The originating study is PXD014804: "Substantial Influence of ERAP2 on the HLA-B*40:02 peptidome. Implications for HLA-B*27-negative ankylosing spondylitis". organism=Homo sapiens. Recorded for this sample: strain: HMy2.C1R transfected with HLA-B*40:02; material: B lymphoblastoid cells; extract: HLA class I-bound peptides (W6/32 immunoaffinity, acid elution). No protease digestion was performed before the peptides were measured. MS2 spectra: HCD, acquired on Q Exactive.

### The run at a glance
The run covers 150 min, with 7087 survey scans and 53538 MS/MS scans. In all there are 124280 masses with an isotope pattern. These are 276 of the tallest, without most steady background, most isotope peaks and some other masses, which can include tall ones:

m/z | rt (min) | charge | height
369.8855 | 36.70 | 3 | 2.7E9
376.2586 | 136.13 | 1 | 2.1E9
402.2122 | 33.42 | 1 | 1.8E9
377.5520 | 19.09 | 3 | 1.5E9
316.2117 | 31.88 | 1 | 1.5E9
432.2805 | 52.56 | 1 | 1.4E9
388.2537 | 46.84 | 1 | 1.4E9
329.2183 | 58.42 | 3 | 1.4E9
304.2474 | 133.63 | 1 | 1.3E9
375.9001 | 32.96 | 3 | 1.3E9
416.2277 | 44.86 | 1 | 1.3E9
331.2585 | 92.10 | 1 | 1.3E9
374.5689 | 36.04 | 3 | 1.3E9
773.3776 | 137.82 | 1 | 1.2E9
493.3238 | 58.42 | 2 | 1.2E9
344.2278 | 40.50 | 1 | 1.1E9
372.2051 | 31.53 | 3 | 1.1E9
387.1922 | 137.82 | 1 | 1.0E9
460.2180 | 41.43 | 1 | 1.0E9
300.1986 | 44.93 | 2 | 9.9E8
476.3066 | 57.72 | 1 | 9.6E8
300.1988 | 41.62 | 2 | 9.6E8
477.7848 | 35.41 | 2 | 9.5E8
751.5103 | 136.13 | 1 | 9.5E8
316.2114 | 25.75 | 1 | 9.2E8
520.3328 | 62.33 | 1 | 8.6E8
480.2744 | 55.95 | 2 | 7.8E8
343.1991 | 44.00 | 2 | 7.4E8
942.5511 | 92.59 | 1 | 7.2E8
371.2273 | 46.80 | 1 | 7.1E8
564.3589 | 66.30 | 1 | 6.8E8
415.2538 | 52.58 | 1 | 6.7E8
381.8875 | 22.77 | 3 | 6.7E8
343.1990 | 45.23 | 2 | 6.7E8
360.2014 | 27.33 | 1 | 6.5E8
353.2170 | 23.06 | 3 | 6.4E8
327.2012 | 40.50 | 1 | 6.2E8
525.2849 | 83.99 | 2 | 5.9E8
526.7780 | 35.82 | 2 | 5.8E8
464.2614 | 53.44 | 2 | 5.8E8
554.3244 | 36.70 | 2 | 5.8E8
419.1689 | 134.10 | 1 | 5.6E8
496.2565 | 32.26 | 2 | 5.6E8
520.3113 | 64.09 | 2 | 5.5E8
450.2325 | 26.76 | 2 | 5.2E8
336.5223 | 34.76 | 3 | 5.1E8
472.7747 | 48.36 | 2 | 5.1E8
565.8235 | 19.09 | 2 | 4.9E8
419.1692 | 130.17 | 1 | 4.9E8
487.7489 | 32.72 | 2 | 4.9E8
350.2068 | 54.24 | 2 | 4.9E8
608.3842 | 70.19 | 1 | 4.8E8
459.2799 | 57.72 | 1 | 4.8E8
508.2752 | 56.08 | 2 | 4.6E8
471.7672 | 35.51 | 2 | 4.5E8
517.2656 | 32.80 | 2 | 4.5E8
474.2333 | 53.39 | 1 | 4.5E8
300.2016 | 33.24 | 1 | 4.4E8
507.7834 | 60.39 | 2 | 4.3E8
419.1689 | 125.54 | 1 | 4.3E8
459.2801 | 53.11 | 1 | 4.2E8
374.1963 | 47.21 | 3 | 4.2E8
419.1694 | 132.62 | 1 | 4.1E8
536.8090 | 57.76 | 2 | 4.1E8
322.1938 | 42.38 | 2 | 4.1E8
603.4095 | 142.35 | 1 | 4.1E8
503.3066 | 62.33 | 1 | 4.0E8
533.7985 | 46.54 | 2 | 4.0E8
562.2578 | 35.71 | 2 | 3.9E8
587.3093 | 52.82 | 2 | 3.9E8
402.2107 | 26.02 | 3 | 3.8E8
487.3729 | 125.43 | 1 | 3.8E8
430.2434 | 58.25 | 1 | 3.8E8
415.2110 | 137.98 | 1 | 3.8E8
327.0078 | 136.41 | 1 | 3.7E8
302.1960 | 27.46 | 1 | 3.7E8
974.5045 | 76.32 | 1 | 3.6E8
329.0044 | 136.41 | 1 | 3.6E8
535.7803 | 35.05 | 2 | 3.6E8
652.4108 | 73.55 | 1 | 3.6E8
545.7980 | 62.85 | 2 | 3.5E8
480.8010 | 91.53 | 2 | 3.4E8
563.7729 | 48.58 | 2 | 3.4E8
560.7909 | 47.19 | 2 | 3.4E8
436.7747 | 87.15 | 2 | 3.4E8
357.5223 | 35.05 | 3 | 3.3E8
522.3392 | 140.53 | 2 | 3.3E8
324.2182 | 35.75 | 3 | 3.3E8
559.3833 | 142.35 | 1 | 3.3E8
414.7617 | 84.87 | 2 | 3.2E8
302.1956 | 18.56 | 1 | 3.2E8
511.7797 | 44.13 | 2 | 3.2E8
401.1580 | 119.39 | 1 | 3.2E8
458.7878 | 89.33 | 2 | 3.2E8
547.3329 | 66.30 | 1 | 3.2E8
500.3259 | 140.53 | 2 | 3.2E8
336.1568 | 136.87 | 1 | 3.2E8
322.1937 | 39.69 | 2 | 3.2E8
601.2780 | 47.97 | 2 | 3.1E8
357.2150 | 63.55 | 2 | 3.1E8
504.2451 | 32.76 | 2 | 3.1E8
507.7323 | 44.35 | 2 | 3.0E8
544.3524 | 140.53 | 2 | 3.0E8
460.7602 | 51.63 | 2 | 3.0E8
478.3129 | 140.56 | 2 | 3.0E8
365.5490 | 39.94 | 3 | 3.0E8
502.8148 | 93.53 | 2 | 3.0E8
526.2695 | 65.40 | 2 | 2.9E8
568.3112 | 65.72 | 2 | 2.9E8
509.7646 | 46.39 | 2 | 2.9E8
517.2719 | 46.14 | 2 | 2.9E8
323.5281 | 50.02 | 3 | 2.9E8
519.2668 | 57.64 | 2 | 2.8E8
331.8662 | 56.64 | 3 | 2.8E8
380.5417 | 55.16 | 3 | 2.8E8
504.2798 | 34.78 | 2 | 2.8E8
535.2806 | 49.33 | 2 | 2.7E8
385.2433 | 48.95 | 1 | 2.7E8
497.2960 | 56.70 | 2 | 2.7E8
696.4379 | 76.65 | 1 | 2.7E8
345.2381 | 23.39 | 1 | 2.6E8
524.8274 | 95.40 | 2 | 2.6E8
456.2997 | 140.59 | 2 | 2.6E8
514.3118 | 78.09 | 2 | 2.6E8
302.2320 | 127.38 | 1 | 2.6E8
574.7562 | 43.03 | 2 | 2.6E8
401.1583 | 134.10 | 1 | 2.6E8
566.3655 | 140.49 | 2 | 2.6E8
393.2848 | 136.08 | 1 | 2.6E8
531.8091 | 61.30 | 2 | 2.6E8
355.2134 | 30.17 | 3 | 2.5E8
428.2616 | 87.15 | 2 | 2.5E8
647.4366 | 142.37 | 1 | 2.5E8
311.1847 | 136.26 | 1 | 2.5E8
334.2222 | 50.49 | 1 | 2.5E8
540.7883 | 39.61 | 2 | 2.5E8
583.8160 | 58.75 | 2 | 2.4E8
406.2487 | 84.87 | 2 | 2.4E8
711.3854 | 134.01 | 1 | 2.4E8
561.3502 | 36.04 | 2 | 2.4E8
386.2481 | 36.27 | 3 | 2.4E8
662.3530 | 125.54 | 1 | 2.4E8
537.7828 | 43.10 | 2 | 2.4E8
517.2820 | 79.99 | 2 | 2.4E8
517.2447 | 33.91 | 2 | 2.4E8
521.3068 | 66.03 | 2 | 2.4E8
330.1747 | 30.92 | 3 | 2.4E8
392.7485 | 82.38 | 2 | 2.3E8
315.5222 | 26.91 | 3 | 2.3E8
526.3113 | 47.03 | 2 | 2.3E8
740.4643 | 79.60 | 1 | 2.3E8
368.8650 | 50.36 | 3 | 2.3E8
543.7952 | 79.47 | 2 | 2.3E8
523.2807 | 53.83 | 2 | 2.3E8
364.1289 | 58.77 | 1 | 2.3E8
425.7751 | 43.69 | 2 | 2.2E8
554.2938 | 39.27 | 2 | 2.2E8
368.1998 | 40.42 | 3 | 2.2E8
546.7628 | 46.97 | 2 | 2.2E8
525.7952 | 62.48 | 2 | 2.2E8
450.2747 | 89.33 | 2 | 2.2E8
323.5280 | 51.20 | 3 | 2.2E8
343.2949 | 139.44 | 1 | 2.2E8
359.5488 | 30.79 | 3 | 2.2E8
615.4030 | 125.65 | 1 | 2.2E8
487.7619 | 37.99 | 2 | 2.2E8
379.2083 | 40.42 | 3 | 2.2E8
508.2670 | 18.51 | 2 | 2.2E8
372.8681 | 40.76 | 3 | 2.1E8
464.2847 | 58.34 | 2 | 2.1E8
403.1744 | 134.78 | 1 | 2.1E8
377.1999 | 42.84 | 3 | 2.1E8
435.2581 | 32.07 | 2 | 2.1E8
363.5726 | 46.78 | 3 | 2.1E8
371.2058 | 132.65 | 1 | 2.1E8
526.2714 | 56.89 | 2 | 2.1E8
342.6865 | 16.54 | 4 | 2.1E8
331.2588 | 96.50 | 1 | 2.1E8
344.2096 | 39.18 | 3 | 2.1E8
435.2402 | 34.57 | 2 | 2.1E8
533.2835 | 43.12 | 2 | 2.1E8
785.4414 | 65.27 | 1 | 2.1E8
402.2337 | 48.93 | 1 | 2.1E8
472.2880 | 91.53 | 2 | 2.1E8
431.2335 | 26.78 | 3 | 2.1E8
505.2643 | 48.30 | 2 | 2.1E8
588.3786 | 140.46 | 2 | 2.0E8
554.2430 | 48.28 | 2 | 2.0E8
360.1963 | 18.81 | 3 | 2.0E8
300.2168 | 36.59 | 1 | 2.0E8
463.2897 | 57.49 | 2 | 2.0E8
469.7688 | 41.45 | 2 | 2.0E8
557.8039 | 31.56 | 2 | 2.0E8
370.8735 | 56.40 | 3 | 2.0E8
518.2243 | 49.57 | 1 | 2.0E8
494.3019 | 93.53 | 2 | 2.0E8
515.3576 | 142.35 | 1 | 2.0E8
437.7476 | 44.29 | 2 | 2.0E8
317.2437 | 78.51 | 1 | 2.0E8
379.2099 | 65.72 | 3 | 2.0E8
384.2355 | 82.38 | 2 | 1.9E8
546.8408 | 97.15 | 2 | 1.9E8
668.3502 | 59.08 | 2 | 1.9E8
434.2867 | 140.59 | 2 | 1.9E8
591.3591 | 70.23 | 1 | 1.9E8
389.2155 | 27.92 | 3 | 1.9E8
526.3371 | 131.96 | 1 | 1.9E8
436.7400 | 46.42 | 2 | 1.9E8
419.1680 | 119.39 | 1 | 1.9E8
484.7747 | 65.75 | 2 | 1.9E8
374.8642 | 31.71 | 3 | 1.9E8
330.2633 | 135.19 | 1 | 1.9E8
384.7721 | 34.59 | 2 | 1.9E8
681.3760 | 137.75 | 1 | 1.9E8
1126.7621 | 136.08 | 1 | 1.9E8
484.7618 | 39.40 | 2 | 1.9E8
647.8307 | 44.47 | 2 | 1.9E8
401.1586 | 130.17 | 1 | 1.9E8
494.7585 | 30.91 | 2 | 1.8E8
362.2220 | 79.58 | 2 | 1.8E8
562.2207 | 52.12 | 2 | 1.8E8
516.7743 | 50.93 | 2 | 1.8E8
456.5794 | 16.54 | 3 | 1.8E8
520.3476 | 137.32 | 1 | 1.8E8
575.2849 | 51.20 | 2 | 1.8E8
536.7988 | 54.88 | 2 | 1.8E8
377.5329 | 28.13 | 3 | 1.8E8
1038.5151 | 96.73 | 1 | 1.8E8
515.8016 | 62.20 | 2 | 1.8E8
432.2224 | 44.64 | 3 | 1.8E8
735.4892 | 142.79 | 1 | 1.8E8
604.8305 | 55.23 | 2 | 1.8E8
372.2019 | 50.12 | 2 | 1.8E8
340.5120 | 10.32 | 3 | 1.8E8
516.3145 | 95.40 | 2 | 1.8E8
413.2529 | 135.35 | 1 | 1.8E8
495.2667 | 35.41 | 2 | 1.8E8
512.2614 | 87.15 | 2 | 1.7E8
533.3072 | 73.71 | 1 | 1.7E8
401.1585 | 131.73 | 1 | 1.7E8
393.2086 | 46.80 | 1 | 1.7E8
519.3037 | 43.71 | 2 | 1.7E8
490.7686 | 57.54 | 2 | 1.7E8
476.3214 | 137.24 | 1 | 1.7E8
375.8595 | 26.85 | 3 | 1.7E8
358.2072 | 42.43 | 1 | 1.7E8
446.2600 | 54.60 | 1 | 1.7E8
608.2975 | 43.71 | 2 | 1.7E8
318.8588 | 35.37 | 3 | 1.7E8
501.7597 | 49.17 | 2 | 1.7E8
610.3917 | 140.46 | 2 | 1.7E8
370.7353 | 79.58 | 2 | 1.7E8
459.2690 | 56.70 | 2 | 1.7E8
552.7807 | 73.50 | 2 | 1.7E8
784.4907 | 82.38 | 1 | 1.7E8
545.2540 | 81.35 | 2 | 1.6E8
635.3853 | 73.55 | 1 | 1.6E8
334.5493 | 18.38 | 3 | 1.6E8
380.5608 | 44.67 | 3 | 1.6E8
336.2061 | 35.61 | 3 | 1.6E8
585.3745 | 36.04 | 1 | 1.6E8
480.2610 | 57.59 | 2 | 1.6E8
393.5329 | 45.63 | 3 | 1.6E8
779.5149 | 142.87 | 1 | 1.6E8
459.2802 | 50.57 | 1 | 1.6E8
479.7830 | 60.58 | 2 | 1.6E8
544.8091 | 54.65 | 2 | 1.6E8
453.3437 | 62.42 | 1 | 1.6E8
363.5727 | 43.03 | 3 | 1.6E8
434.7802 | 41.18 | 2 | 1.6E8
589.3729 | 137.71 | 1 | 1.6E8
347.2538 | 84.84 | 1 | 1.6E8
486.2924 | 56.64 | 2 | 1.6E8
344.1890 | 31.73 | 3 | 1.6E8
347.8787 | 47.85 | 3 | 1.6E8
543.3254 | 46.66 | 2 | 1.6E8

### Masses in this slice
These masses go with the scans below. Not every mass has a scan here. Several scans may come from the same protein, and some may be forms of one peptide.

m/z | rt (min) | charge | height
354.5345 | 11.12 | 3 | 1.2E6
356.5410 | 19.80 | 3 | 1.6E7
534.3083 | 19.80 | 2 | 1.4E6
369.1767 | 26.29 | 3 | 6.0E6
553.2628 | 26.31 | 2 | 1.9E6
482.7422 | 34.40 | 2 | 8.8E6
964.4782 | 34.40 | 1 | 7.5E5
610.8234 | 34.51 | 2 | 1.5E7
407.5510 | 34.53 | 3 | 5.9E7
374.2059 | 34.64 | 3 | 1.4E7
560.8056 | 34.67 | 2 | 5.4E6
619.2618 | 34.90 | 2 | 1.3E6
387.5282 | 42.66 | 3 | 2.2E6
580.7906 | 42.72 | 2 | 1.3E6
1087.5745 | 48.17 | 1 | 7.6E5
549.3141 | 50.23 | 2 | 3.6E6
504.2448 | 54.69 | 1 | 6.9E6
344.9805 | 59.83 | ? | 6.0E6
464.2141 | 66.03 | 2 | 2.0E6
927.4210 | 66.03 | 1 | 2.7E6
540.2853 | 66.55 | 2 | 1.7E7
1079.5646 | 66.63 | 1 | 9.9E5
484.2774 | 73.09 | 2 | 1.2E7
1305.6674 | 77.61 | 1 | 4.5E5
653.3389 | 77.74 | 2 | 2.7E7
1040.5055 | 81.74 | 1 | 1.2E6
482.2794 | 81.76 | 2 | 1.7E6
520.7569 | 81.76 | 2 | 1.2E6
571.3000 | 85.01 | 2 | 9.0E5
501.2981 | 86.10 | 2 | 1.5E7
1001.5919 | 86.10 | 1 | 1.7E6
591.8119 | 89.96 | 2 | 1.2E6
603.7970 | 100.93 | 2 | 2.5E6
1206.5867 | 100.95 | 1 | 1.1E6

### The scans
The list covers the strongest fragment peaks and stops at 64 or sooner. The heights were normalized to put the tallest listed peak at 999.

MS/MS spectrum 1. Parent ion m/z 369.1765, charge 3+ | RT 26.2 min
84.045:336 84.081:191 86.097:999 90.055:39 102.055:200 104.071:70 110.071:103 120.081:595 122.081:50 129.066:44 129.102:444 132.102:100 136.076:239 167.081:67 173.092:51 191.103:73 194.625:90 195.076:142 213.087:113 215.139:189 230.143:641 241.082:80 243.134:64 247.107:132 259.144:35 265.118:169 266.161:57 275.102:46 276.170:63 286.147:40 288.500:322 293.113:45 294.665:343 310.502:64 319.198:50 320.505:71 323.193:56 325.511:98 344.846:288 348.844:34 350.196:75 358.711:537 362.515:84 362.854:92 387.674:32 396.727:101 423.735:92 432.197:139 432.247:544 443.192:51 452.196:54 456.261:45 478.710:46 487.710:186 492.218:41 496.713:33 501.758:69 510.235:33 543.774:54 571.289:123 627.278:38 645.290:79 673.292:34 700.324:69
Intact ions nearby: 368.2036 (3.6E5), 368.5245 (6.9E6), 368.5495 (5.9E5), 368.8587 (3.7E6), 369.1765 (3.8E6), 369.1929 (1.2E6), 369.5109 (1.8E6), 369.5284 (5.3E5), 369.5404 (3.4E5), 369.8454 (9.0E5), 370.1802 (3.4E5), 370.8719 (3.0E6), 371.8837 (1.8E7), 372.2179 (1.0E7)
Plausible peptides:
1. LEYEDHKTA, confident, 99%
Protein: Heterogeneous nuclear ribonucleoprotein Q (SYNCRIP, O60506)
Annotation:
84.045 imm(E-H2O)
84.081 imm(K-NH3)
86.097 imm(L/I)
90.055 y1
102.055 imm(E)
110.071 imm(H)
136.076 imm(Y)
173.092 y2-H2O
191.103 y2
215.139 a2
243.134 b2
286.147 y5^2
319.198 y3
432.197 y7^2
456.261 y4
487.710 y8-H2O^2
496.713 y8^2
510.235 internal-EDHK
571.289 y5
700.324 y6

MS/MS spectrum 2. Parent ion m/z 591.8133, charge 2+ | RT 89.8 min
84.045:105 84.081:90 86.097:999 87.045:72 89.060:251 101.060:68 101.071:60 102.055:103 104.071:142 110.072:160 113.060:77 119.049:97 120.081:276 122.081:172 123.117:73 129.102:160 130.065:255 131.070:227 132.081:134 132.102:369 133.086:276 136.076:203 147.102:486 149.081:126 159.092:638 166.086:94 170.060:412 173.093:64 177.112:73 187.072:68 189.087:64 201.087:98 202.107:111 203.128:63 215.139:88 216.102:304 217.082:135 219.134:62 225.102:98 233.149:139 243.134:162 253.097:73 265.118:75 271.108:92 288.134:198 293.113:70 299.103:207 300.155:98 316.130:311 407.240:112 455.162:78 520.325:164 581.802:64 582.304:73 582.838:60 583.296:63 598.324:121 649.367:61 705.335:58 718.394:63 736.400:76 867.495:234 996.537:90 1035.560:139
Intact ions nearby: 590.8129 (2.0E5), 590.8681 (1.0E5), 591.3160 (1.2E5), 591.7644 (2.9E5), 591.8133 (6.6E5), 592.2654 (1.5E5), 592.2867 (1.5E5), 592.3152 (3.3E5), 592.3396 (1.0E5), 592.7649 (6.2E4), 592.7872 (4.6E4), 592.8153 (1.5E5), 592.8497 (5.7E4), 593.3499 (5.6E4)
Plausible peptides:
1. WEGLVHISEL, fairly confident, 90%
Protein: ATP-dependent RNA helicase DHX8 (DHX8, Q14562)
Annotation:
84.045 imm(E-H2O)
86.097 imm(L/I)
102.055 imm(E)
110.072 imm(H)
132.102 y1
159.092 imm(W)
243.134 y2-H2O
288.134 a2
300.155 internal-EGL
316.130 b2
407.240 internal-GLVH
583.296 parent-NH3^2
598.324 y5
867.495 y8
996.537 y9

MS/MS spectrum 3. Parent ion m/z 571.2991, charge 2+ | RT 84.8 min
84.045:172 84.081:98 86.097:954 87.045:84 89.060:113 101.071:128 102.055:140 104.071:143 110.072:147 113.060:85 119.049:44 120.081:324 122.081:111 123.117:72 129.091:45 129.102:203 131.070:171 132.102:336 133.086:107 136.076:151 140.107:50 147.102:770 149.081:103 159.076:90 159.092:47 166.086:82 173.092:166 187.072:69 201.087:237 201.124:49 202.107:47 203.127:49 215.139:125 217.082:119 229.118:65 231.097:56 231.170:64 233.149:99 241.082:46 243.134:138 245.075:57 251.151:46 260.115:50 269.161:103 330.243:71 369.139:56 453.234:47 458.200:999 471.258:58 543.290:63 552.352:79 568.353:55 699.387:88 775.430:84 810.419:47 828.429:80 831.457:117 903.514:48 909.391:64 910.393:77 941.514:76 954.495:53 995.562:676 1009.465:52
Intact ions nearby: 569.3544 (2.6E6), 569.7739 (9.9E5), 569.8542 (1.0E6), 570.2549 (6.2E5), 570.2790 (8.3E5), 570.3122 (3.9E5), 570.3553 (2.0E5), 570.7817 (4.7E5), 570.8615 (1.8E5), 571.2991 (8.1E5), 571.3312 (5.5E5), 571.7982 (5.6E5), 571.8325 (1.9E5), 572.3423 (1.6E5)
Plausible peptides:
1. AELEM[Oxidation]GLLHL, confident, 99%
Protein: Cytoplasmic dynein 1 heavy chain 1 (DYNC1H1, Q14204)
Annotation:
84.045 imm(E-H2O)
86.097 imm(L/I)
102.055 imm(E)
110.072 imm(H)
132.102 y1
173.092 a2
201.087 b2
251.151 y2-H2O
269.161 y2
471.258 y8^2
552.352 y5
699.387 y6
810.419 y7-H2O
828.429 y7
941.514 y8

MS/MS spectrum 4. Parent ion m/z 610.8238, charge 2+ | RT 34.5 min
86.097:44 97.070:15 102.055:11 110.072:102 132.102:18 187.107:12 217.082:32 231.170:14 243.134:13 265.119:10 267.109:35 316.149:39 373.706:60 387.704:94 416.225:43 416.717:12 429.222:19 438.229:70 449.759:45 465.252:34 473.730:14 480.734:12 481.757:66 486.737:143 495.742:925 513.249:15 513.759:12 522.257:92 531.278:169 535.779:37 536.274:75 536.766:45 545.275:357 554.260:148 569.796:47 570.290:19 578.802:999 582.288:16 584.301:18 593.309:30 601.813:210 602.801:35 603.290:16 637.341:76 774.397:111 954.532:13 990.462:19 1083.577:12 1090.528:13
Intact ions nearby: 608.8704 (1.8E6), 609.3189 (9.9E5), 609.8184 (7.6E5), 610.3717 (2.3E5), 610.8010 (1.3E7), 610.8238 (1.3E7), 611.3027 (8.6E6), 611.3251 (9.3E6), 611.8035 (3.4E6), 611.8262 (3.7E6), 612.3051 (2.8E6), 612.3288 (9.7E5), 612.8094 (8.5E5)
Plausible peptides:
1. HERTIHTDVL, confident, 99%
Protein: ATP-dependent RNA helicase DHX8 (DHX8, Q14562) (or a close relative)
Annotation:
86.097 imm(L/I)
102.055 imm(E)
110.072 imm(H)
132.102 y1
217.082 internal-TD
231.170 y2
267.109 b2
316.149 internal-TDV
387.704 b6^2
429.222 b7-H2O^2
438.229 b7^2
486.737 b8-H2O^2
495.742 b8^2
536.274 b9-H2O^2
536.766 b9-NH3^2
545.275 b9^2
584.301 y5
601.813 parent-H2O^2
637.341 b5
774.397 b6
954.532 y8
990.462 b8
1083.577 y9

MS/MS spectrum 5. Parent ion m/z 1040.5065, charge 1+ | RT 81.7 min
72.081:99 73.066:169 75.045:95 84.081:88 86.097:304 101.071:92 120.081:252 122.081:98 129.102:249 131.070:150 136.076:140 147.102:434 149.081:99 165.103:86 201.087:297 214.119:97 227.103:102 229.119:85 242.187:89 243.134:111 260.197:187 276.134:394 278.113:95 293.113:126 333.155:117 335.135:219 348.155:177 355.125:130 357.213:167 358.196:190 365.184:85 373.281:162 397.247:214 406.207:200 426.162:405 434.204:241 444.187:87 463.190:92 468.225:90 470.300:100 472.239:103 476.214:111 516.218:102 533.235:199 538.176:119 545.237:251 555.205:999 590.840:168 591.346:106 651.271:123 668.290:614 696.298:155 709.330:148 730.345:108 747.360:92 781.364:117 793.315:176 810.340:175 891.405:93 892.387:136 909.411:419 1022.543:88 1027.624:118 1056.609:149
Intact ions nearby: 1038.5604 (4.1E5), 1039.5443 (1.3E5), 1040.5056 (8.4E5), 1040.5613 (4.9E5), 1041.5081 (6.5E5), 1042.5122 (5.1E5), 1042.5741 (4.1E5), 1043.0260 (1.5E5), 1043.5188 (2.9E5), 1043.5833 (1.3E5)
Plausible peptides:
1. AEFQGYNVL, confident, 99%
Protein: Germinal-center associated nuclear protein (MCM3AP, O60318)
Annotation:
72.081 imm(V)
86.097 imm(L/I)
101.071 imm(Q)
120.081 imm(F)
136.076 imm(Y)
201.087 b2
333.155 internal-FQG
335.135 internal-GYN
348.155 b3
434.204 internal-GYNV
463.190 internal-QGYN
476.214 b4
533.235 b5
696.298 b6
793.315 b7-NH3
810.340 b7
891.405 b8-H2O
892.387 b8-NH3
909.411 b8

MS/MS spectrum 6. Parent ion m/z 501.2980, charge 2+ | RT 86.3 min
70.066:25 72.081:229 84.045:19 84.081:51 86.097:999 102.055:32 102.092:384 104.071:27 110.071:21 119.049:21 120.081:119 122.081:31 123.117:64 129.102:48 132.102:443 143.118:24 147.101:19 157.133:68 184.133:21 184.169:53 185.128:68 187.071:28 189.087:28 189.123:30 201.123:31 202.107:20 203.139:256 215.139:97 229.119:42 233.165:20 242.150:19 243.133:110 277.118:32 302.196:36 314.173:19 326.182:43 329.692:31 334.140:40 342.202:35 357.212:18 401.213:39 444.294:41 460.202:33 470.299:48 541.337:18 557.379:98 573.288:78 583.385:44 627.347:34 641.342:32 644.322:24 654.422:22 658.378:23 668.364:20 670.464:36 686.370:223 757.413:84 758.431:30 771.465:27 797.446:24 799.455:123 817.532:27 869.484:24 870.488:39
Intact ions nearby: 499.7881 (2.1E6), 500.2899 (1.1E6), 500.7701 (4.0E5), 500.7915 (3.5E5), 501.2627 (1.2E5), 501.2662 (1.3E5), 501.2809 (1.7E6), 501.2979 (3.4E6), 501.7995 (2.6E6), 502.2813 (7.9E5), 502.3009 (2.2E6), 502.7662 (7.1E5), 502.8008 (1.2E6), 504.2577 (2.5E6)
Plausible peptides:
1. SEKDLILAL, fairly confident, 90%
Protein: Voltage-gated purine nucleotide uniporter SLC17A9 (SLC17A9, Q9BYT1)
Annotation:
84.045 imm(E-H2O)
84.081 imm(K-NH3)
86.097 imm(L/I)
102.055 imm(E)
132.102 y1
185.128 y2-H2O
189.087 a2
201.123 internal-DL-CO
203.139 y2
229.119 internal-DL
342.202 internal-DLI
357.212 internal-KDL
460.202 b4
470.299 internal-KDLI
573.288 b5
658.378 a6
668.364 b6-H2O
686.370 b6
771.465 a7
799.455 b7
870.488 b8

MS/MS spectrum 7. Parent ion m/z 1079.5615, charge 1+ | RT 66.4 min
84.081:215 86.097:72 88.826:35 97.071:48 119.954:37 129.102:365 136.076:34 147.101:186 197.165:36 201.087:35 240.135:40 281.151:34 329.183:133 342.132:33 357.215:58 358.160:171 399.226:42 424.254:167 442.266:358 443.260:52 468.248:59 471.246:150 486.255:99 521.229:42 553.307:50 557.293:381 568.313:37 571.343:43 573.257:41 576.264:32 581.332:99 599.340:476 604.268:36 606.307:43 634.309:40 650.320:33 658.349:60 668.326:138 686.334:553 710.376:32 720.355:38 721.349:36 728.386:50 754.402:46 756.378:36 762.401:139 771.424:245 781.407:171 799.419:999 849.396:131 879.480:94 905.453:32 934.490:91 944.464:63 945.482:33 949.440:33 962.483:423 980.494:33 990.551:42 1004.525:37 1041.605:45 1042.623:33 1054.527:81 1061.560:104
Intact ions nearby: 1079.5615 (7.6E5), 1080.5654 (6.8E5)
Plausible peptides:
1. AEKLDEIYV, confident, 99%
Protein: Heterogeneous nuclear ribonucleoprotein Q (SYNCRIP, O60506)
Annotation:
84.081 imm(K-NH3)
86.097 imm(L/I)
136.076 imm(Y)
201.087 b2
281.151 y2
329.183 b3
357.215 internal-KLD
358.160 internal-LDE
424.254 b4-H2O
442.266 b4
471.246 internal-LDEI
486.255 internal-EKLD
557.293 b5
668.326 b6-H2O
686.334 b6
771.424 a7
781.407 b7-H2O
799.419 b7
879.480 y7
934.490 a8
944.464 b8-H2O
962.483 b8
1061.560 parent-H2O

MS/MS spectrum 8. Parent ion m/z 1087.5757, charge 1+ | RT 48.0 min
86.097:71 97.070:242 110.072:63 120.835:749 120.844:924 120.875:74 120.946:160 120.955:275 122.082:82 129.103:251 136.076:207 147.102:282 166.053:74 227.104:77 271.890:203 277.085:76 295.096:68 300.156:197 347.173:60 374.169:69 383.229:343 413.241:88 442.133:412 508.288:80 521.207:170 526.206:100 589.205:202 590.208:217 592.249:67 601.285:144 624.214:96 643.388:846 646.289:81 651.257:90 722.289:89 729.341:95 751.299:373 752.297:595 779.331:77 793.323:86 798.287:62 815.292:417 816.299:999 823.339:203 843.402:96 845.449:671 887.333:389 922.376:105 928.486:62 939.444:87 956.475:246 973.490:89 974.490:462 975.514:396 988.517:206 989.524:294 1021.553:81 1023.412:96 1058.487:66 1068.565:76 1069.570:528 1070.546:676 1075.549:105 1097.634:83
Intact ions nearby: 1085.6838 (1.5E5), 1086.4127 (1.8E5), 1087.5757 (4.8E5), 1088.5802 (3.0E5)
Plausible peptides:
1. IESDRQNLL, confident, 99%
Protein: Borealin (CDCA8, Q53HL2)
Annotation:
86.097 imm(L/I)
601.285 b5
643.388 y5
729.341 b6
843.402 b7
845.449 y7
928.486 a8
939.444 b8-NH3
956.475 b8
974.490 y8
1069.570 parent-H2O
1070.546 parent-NH3

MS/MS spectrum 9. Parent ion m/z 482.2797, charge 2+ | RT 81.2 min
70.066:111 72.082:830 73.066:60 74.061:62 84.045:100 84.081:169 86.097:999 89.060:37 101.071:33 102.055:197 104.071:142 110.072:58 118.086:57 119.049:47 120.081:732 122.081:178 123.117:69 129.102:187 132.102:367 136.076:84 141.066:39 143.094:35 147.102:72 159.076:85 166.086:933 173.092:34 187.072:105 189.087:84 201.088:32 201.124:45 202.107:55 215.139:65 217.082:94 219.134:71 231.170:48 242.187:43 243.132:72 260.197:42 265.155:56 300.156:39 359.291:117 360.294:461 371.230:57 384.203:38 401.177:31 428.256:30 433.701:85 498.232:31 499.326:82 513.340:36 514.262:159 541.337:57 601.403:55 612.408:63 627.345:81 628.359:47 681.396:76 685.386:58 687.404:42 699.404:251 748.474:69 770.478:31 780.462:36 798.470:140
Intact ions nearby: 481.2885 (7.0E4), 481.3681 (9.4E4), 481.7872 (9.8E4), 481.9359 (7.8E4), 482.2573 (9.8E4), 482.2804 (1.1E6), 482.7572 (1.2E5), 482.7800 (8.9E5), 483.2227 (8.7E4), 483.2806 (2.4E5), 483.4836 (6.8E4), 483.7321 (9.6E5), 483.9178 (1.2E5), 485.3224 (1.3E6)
Plausible peptides:
1. GELKISAVF, confident, 98%
Protein: Zinc finger MYM-type protein 4 (ZMYM4, Q5VZL5)
Annotation:
72.082 imm(V)
84.045 imm(E-H2O)
84.081 imm(K-NH3)
86.097 imm(L/I)
102.055 imm(E)
120.081 imm(F)
159.076 a2
166.086 y1
187.072 b2
201.124 internal-IS
215.139 internal-EL-CO
242.187 internal-LK
243.132 internal-EL
265.155 y2
300.156 b3
371.230 internal-ELK
428.256 b4
513.340 a5
541.337 b5
628.359 b6
681.396 b7-H2O
699.404 b7
770.478 a8
780.462 b8-H2O
798.470 b8

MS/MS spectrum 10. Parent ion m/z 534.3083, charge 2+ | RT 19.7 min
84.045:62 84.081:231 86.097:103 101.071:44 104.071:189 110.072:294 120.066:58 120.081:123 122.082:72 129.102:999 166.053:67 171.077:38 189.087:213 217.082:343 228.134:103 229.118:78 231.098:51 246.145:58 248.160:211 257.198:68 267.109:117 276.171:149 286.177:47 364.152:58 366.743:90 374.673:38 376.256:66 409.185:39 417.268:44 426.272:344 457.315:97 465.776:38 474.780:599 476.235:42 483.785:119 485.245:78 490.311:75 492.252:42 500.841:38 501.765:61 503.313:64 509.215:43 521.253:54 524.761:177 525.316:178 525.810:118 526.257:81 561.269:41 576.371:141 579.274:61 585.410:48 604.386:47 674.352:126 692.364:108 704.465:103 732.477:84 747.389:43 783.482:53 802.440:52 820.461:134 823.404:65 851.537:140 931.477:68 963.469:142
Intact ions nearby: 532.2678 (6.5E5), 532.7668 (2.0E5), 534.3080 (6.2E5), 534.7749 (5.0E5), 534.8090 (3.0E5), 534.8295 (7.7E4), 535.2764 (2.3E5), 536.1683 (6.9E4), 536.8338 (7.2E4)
Plausible peptides:
1. SEFKSIKKT, confident, 99%
Protein: Shieldin complex subunit 2 (SHLD2, Q86V20)
Annotation:
84.045 imm(E-H2O)
84.081 imm(K-NH3)
86.097 imm(L/I)
120.066 y1
120.081 imm(F)
189.087 a2
217.082 b2
248.160 y2
257.198 internal-KK
276.171 internal-FK
364.152 b3
376.256 y3
417.268 y7-H2O^2
426.272 y7^2
457.315 internal-KSIK
465.776 b8-H2O^2
474.780 b8^2
492.252 b4
561.269 b5-H2O
576.371 y5
579.274 b5
674.352 b6-H2O
692.364 b6
704.465 y6
802.440 b7-H2O
820.461 b7
851.537 y7

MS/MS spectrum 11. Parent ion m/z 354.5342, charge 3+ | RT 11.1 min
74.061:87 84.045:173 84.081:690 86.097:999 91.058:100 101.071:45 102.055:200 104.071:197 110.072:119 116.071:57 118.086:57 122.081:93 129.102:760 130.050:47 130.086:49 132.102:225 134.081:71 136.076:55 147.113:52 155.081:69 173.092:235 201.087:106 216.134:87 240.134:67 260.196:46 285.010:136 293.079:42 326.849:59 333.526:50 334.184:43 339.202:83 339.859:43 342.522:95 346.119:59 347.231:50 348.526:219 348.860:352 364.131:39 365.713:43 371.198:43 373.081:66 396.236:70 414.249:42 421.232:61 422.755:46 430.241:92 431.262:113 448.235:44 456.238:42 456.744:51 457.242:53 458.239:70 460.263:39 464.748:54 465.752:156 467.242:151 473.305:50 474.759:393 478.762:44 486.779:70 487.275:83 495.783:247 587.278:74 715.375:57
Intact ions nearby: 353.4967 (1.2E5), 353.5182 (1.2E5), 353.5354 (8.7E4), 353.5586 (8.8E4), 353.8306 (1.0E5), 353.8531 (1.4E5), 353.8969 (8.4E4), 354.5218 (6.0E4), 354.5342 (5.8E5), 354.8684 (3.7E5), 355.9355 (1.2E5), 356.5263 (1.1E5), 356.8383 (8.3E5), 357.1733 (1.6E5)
Plausible peptides:
1. AERTEKSKL, fairly confident, 90%
Protein: Ligand-dependent nuclear receptor corepressor-like protein (LCORL, Q8N3X6)
Annotation:
74.061 imm(T)
84.045 imm(E-H2O)
84.081 imm(K-NH3)
86.097 imm(L/I)
102.055 imm(E)
132.102 y1
173.092 a2
201.087 b2
260.196 y2
347.231 y3
348.860 parent-NH3^3
430.241 a4
431.262 y7^2
456.744 b8-H2O^2
457.242 b8-NH3^2
458.239 b4
465.752 b8^2
486.779 y8-H2O^2
487.275 y8-NH3^2
495.783 y8^2
587.278 b5
715.375 b6

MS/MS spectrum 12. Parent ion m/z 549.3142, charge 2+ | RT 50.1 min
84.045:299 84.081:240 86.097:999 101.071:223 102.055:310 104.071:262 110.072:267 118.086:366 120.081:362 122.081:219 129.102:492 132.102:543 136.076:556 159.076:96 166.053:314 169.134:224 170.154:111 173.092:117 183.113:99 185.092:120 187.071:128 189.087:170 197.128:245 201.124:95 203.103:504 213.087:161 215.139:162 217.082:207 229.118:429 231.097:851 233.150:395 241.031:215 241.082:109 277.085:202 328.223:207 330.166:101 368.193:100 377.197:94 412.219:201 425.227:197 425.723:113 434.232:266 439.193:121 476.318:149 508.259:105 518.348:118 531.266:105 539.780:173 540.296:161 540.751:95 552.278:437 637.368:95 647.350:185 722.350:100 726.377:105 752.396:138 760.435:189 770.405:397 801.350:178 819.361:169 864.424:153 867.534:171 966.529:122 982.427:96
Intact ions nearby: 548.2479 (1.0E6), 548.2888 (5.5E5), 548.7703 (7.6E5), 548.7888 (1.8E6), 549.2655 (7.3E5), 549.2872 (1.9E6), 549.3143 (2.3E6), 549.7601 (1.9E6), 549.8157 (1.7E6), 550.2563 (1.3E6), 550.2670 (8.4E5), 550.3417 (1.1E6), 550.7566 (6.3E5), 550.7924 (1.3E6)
Plausible peptides:
1. TEVKPNTPVL, confident, 99%
Protein: Cytoplasmic dynein 1 heavy chain 1 (DYNC1H1, Q14204)
Annotation:
84.045 imm(E-H2O)
84.081 imm(K-NH3)
86.097 imm(L/I)
102.055 imm(E)
132.102 y1
203.103 a2
213.087 b2-H2O
231.097 b2
328.223 y3
330.166 b3
377.197 b7-NH3^2
412.219 internal-NTPV
425.227 b8-H2O^2
425.723 b8-NH3^2
434.232 b8^2
752.396 b7-H2O
770.405 b7
867.534 y8
966.529 b9

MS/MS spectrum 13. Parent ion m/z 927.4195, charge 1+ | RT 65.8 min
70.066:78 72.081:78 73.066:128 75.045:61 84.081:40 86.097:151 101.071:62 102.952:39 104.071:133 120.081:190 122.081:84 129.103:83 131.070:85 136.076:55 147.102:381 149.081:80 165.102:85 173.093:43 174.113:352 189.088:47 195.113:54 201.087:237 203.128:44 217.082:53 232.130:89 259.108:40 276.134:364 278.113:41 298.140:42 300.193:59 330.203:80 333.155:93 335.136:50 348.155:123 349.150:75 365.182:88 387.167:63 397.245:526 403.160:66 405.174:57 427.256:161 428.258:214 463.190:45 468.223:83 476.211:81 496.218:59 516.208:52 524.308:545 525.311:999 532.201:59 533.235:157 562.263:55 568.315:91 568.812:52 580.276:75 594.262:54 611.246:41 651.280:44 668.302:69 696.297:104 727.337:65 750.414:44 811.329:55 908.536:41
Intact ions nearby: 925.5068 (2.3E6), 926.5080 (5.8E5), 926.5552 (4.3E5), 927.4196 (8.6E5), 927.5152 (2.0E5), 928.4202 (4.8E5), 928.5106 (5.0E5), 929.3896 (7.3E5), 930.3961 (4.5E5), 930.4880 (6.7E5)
Relative to scan 5, the neutral mass is about 113.09 Da lighter. Shared peaks include scan 5's b2, b3, b4, b5 and b6.
Plausible peptides:
1. AEFQGYNV, confident, 99%
Protein: Germinal-center associated nuclear protein (MCM3AP, O60318)
Annotation:
72.081 imm(V)
101.071 imm(Q)
120.081 imm(F)
136.076 imm(Y)
173.093 a2
201.087 b2
232.130 y2
348.155 b3
476.211 b4
516.208 b5-NH3
533.235 b5
580.276 y5
668.302 a6
696.297 b6
727.337 y6

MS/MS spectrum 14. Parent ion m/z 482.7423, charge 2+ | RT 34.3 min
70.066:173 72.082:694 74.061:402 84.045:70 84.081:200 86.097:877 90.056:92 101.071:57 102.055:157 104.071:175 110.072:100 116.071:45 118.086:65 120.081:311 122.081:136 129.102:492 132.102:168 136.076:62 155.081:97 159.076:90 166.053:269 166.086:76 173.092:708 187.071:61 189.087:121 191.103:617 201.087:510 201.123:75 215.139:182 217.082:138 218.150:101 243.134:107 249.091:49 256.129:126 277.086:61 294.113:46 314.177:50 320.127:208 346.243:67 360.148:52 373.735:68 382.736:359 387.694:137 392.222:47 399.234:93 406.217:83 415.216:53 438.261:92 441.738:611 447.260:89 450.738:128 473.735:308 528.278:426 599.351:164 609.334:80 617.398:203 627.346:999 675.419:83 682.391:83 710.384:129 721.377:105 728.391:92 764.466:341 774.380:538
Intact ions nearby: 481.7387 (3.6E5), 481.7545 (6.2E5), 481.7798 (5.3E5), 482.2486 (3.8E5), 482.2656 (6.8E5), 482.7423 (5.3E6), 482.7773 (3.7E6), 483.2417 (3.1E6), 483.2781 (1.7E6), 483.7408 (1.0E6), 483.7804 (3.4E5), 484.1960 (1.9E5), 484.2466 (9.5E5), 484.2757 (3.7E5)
Plausible peptides:
1. RELEVM[Oxidation]TA, confident, 99%
Protein: Nuclear mitotic apparatus protein 1 (NUMA1, Q14980)
Annotation:
72.082 imm(V)
74.061 imm(T)
84.045 imm(E-H2O)
86.097 imm(L/I)
90.056 y1
102.055 imm(E)
173.092 y2-H2O
191.103 y2
215.139 internal-EL-CO
243.134 internal-EL
249.091 internal-M[Oxidation]T
256.129 b4-NH3^2
314.177 b5^2
320.127 y3-H2O
387.694 b6^2
399.234 b3
473.735 parent-H2O^2
528.278 b4
599.351 a5
609.334 b5-H2O
627.346 b5
710.384 b6-CH4SO
774.380 b6

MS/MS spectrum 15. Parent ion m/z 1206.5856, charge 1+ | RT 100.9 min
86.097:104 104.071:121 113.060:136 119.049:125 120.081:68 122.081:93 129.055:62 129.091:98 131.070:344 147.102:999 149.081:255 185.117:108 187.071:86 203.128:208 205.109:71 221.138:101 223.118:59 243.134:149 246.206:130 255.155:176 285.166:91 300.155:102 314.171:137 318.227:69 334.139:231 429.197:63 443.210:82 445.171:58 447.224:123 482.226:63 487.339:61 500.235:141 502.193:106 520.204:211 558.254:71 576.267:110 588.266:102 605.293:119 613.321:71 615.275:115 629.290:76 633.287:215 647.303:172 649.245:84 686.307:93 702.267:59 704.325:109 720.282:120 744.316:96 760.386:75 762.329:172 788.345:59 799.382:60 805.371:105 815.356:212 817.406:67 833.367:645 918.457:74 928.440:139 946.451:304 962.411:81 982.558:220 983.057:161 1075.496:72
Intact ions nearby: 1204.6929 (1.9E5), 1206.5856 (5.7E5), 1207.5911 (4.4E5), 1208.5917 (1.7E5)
Plausible peptides:
1. GEFGEIEAIEL, confident, 99%
Protein: Heterogeneous nuclear ribonucleoprotein A/B (HNRNPAB, Q99729)
Annotation:
86.097 imm(L/I)
120.081 imm(F)
187.071 b2
243.134 y2-H2O
300.155 internal-GEI
314.171 internal-IEA
334.139 b3
429.197 internal-GEIE
443.210 internal-EIEA
447.224 internal-FGEI
502.193 b5-H2O
520.204 b5
605.293 a6
615.275 b6-H2O
633.287 b6
744.316 b7-H2O
762.329 b7
805.371 a8
815.356 b8-H2O
833.367 b8
918.457 a9
928.440 b9-H2O
946.451 b9
1075.496 b10

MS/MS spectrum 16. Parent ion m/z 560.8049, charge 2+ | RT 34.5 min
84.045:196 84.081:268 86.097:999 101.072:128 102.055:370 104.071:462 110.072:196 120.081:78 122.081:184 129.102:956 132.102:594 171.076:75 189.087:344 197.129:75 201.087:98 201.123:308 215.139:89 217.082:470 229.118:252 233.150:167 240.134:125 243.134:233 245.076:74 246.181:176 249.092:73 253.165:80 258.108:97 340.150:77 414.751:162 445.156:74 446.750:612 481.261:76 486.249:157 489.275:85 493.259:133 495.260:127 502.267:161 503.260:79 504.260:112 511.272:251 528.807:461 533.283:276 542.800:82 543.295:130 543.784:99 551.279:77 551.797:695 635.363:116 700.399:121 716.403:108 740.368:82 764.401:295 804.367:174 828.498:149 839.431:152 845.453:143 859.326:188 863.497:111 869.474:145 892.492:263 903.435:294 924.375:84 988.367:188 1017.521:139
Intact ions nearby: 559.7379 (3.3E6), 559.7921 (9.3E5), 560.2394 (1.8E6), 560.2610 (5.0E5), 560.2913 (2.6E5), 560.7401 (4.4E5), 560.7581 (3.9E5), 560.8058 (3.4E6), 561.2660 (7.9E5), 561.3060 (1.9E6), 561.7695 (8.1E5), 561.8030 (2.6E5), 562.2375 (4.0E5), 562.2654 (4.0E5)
Plausible peptides:
1. VEKEM[Oxidation]RVTL, confident, 99%
Protein: Cytoplasmic dynein 1 heavy chain 1 (DYNC1H1, Q14204)
Annotation:
84.045 imm(E-H2O)
84.081 imm(K-NH3)
86.097 imm(L/I)
102.055 imm(E)
132.102 y1
201.123 a2
215.139 y2-H2O
229.118 b2
233.150 y2
414.751 y7-CH4SO^2
446.750 y7^2
495.260 b8^2
502.267 y8-H2O^2
504.260 internal-M[Oxidation]RVT
511.272 y8^2
528.807 parent-CH4SO^2
551.797 parent-H2O^2
700.399 y6-CH4SO
764.401 y6
828.498 y7-CH4SO
892.492 y7

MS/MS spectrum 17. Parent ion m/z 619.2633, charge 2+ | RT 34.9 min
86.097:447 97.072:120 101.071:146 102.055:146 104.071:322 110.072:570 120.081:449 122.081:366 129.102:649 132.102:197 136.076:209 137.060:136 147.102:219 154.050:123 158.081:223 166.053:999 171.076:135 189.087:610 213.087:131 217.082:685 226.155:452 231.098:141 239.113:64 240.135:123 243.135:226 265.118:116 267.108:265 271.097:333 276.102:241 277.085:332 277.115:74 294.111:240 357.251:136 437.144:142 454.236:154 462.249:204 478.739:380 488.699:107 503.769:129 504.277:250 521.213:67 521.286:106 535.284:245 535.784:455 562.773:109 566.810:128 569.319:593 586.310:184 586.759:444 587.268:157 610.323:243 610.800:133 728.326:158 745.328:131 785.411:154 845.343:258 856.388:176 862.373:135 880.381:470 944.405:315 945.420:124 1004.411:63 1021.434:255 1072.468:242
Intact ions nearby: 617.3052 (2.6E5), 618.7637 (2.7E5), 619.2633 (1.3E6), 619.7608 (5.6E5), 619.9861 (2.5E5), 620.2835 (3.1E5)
Plausible peptides:
1. SEFETHNVQM[Oxidation], confident, 99%
Protein: Methylcytosine dioxygenase TET2 (TET2, Q6N021)
Annotation:
101.071 imm(Q)
102.055 imm(E)
110.072 imm(H)
120.081 imm(F)
166.053 y1
189.087 a2
217.082 b2
276.102 y2-H2O
277.085 y2-NH3
294.111 y2
745.328 y6
845.343 b7
944.405 b8
1004.411 y8-NH3
1021.434 y8
1072.468 b9

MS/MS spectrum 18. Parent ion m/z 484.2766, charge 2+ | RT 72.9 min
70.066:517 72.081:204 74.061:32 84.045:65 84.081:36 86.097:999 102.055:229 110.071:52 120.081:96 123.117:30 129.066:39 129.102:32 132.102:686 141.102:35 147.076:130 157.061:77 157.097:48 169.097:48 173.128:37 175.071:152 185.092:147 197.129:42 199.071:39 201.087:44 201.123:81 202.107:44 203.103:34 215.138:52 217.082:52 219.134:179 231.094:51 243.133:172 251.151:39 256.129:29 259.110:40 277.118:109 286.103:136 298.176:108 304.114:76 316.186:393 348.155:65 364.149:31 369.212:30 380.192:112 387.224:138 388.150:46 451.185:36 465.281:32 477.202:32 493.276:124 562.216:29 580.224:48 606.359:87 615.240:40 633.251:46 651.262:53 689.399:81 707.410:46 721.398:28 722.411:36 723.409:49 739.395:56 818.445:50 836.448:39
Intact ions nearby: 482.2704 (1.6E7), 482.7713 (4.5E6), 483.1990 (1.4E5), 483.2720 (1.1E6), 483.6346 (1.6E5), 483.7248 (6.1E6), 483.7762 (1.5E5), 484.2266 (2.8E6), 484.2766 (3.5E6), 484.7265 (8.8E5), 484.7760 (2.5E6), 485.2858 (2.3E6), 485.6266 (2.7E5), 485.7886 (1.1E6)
Plausible peptides:
1. LEHLITEL, fairly confident, 85%
Protein: Cytoplasmic dynein 1 heavy chain 1 (DYNC1H1, Q14204)
Annotation:
74.061 imm(T)
84.045 imm(E-H2O)
86.097 imm(L/I)
102.055 imm(E)
110.071 imm(H)
132.102 y1
215.138 a2
243.133 b2
380.192 b3
465.281 a4
493.276 b4
606.359 b5
689.399 b6-H2O
707.410 b6
818.445 b7-H2O
836.448 b7

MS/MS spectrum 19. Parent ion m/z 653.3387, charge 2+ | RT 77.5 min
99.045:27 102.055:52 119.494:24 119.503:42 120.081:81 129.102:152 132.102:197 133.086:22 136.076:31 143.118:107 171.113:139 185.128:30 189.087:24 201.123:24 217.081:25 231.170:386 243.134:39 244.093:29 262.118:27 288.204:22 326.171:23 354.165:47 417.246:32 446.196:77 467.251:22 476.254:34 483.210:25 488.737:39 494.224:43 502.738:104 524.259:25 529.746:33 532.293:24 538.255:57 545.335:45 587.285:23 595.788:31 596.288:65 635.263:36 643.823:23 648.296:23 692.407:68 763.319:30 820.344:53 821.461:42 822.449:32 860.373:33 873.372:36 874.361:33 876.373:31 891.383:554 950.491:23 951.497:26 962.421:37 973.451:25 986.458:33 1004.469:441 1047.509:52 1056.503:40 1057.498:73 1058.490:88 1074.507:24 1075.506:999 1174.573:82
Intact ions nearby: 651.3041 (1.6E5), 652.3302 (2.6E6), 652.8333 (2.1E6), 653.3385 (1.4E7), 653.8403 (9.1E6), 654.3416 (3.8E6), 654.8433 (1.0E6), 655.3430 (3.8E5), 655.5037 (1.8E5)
Plausible peptides:
1. KEFNEDGALAVL, confident, 99%
Protein: Heterogeneous nuclear ribonucleoprotein Q (SYNCRIP, O60506)
Annotation:
102.055 imm(E)
120.081 imm(F)
132.102 y1
143.118 internal-AV-CO
171.113 internal-AV
185.128 internal-AL
231.170 y2
244.093 internal-NE
262.118 internal-FN
446.196 b8^2
494.224 b9-NH3^2
502.738 b9^2
529.746 b10-NH3^2
538.255 b10^2
648.296 b5
763.319 b6
820.344 b7
873.372 b8-H2O
874.361 b8-NH3
891.383 b8
986.458 b9-H2O
1004.469 b9
1047.509 a10
1057.498 b10-H2O
1075.506 b10
1174.573 b11

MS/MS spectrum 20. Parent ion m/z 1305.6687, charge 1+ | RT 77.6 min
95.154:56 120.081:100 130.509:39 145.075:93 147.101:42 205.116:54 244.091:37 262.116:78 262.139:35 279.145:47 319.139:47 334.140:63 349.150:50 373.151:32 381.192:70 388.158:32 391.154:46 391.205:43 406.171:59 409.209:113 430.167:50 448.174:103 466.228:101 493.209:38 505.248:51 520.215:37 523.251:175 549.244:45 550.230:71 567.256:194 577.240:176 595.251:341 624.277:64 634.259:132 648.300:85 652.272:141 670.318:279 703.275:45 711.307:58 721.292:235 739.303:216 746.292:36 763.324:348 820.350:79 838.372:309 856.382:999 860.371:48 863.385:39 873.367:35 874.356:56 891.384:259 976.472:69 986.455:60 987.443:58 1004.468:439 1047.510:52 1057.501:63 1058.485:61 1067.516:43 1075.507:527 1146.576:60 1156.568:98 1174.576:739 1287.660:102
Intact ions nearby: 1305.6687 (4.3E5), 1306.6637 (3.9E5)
Same neutral mass as scan 19, in a different charge state and at about the same time. Recurring here: that scan's b5, b6, b7, b8, b9, b10 and b11.
Plausible peptides:
1. KEFNEDGALAVL, confident, 99%
Protein: Heterogeneous nuclear ribonucleoprotein Q (SYNCRIP, O60506)
Annotation:
120.081 imm(F)
244.091 internal-DGA
648.300 b5
763.324 b6
820.350 b7
863.385 a8
873.367 b8-H2O
874.356 b8-NH3
891.384 b8
976.472 a9
986.455 b9-H2O
987.443 b9-NH3
1004.468 b9
1047.510 a10
1057.501 b10-H2O
1058.485 b10-NH3
1075.507 b10
1146.576 a11
1156.568 b11-H2O
1174.576 b11
1287.660 parent-H2O

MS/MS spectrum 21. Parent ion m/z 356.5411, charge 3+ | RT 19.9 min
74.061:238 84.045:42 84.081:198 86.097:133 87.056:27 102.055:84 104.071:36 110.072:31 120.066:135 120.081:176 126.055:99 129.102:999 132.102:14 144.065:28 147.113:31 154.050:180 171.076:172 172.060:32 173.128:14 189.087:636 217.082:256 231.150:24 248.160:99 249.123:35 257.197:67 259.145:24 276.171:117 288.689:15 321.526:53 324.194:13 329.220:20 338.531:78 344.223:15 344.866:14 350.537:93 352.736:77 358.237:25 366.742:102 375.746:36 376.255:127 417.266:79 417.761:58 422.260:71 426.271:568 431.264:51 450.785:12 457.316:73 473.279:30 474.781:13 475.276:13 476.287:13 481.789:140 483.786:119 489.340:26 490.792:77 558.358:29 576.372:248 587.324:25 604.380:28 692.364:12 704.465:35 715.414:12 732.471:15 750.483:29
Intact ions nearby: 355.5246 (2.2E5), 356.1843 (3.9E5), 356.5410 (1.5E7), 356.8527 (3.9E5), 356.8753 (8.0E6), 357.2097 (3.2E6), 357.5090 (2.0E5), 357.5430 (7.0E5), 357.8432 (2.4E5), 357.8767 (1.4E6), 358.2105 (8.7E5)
The same neutral mass as scan 10, in a different charge state and at about the same time. Shared peaks include that scan's b6, b8^2, y1, y2, y3, y5, y6 and y7^2.
Plausible peptides:
1. SEFKSIKKT, confident, 99%
Protein: Shieldin complex subunit 2 (SHLD2, Q86V20)
Annotation:
74.061 imm(T)
84.045 imm(E-H2O)
84.081 imm(K-NH3)
86.097 imm(L/I)
102.055 y1-H2O
120.066 y1
120.081 imm(F)
189.087 a2
217.082 b2
248.160 y2
257.197 internal-KK
276.171 internal-FK
288.689 y5^2
329.220 internal-KSI
344.223 y6-NH3^2
350.537 parent-H2O^3
352.736 y6^2
376.255 y3
417.266 y7-H2O^2
417.761 y7-NH3^2
426.271 y7^2
457.316 internal-KSIK
474.781 b8^2
476.287 internal-FKSI
481.789 y8-H2O^2
489.340 y4
490.792 y8^2
558.358 y5-H2O
576.372 y5
692.364 b6
704.465 y6

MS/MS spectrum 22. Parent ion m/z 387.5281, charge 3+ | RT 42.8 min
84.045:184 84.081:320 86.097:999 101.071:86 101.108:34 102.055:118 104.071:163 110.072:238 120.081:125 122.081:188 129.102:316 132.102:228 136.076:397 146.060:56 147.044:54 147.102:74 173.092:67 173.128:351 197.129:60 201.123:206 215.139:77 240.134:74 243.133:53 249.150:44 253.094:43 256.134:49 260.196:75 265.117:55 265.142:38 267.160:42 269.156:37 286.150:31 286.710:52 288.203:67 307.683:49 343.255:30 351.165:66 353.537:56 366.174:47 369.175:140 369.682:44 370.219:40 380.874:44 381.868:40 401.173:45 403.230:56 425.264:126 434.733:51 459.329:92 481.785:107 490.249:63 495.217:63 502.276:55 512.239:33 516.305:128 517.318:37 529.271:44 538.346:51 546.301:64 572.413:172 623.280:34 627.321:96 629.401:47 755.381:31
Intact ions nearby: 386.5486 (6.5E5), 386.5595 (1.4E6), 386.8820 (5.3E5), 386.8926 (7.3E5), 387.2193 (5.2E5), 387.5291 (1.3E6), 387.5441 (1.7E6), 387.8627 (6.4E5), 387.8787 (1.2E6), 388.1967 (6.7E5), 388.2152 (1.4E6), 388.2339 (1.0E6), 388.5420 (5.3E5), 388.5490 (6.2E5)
Plausible peptides:
1. YELQSHDRL, confident, 99%
Protein: Zinc finger protein 106 (ZNF106, Q9H2Y7)
Annotation:
84.045 imm(E-H2O)
86.097 imm(L/I)
101.071 imm(Q)
102.055 imm(E)
110.072 imm(H)
132.102 y1
136.076 imm(Y)
265.117 a2
288.203 y2
369.682 y6-NH3^2
403.230 y3
434.733 y7^2
490.249 y8-H2O^2
627.321 y5
755.381 y6

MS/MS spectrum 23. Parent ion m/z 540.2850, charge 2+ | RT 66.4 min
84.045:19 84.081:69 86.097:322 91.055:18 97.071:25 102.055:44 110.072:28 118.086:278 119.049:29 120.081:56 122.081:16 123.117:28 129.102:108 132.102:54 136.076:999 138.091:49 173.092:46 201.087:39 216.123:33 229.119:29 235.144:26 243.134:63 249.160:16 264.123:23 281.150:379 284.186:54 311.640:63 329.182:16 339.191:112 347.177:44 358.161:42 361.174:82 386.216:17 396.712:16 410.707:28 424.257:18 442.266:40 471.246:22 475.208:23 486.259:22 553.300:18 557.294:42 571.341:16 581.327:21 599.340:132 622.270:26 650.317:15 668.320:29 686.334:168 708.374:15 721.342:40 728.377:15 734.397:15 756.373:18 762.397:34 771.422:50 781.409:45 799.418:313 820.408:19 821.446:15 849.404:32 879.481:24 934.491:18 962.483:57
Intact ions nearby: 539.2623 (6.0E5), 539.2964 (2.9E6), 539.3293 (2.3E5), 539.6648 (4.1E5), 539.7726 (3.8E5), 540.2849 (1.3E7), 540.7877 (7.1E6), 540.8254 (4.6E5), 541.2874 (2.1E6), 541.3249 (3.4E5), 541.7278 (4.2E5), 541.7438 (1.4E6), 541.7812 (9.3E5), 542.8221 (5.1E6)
The same neutral mass as scan 7, at another charge and at about the same time. Shared peaks include that scan's b3, b4, b5, b6, b7, b8, y2 and y7.
Plausible peptides:
1. AEKLDEIYV, confident, 99%
Protein: Heterogeneous nuclear ribonucleoprotein Q (SYNCRIP, O60506)
Annotation:
84.045 imm(E-H2O)
84.081 imm(K-NH3)
86.097 imm(L/I)
102.055 imm(E)
118.086 y1
136.076 imm(Y)
173.092 a2
201.087 b2
229.119 internal-LD
243.134 internal-EI
281.150 y2
329.182 b3
358.161 internal-LDE
424.257 b4-H2O
442.266 b4
471.246 internal-LDEI
486.259 internal-EKLD
557.294 b5
668.320 b6-H2O
686.334 b6
771.422 a7
781.409 b7-H2O
799.418 b7
879.481 y7
934.491 a8
962.483 b8

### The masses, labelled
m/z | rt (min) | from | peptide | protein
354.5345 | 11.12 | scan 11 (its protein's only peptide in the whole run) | AERTEKSKL | LCORL (rests on one peptide)
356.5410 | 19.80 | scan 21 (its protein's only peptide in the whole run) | SEFKSIKKT | SHLD2 (rests on one peptide)
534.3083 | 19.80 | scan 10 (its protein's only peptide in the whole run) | SEFKSIKKT | SHLD2 (rests on one peptide)
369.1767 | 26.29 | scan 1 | LEYEDHKTA | SYNCRIP
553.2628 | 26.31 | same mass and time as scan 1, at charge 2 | LEYEDHKTA | SYNCRIP
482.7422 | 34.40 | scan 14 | RELEVM[Oxidation]TA | NUMA1
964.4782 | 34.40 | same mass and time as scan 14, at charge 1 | RELEVM[Oxidation]TA | NUMA1
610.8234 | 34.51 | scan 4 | HERTIHTDVL | DHX8 (or a close relative)
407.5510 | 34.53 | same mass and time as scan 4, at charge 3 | HERTIHTDVL | DHX8 (or a close relative)
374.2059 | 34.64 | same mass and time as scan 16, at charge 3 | VEKEM[Oxidation]RVTL | DYNC1H1
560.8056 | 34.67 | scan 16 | VEKEM[Oxidation]RVTL | DYNC1H1
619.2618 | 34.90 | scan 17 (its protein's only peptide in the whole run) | SEFETHNVQM[Oxidation] | TET2 (rests on one peptide)
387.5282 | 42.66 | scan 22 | YELQSHDRL | ZNF106
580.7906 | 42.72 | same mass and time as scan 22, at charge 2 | YELQSHDRL | ZNF106
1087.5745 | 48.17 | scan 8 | IESDRQNLL | CDCA8
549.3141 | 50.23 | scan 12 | TEVKPNTPVL | DYNC1H1
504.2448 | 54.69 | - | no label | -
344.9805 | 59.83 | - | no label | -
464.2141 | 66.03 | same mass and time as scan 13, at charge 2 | AEFQGYNV | MCM3AP
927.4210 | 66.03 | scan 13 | AEFQGYNV | MCM3AP
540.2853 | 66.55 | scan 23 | AEKLDEIYV | SYNCRIP
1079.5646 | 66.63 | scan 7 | AEKLDEIYV | SYNCRIP
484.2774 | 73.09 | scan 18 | LEHLITEL | DYNC1H1
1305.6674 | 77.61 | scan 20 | KEFNEDGALAVL | SYNCRIP
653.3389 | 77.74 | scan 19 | KEFNEDGALAVL | SYNCRIP
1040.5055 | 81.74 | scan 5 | AEFQGYNVL | MCM3AP
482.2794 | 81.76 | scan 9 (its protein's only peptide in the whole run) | GELKISAVF | ZMYM4 (rests on one peptide)
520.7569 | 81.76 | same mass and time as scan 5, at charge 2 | AEFQGYNVL | MCM3AP
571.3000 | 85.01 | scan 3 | AELEM[Oxidation]GLLHL | DYNC1H1
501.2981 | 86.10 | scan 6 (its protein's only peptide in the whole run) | SEKDLILAL | SLC17A9 (rests on one peptide)
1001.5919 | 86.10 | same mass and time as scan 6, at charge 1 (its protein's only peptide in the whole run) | SEKDLILAL | SLC17A9 (rests on one peptide)
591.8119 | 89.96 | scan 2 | WEGLVHISEL | DHX8
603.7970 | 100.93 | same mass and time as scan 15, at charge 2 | GEFGEIEAIEL | HNRNPAB
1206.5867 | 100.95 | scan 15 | GEFGEIEAIEL | HNRNPAB

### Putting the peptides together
- Scans 1, 7, 19, 20 and 23: 3 peptides of Heterogeneous nuclear ribonucleoprotein Q (SYNCRIP, O60506). These scans cover residues 40-48, 66-77 and 291-299 of its 623 residues.
- Scans 2 and 4: 2 peptides of ATP-dependent RNA helicase DHX8 (DHX8, Q14562). These scans cover residues 291-300 and 688-697 of its 1220 residues. 1 of the peptides could also come from a close relative.
- Scans 3, 12, 16 and 18: 4 peptides of Cytoplasmic dynein 1 heavy chain 1 (DYNC1H1, Q14204). These scans cover residues 187-196, 1705-1713, 1808-1815 and 4033-4042 of its 4646 residues.
- Scans 5 and 13: 2 peptides of Germinal-center associated nuclear protein (MCM3AP, O60318). These scans cover residues 804-812 of its 1980 residues.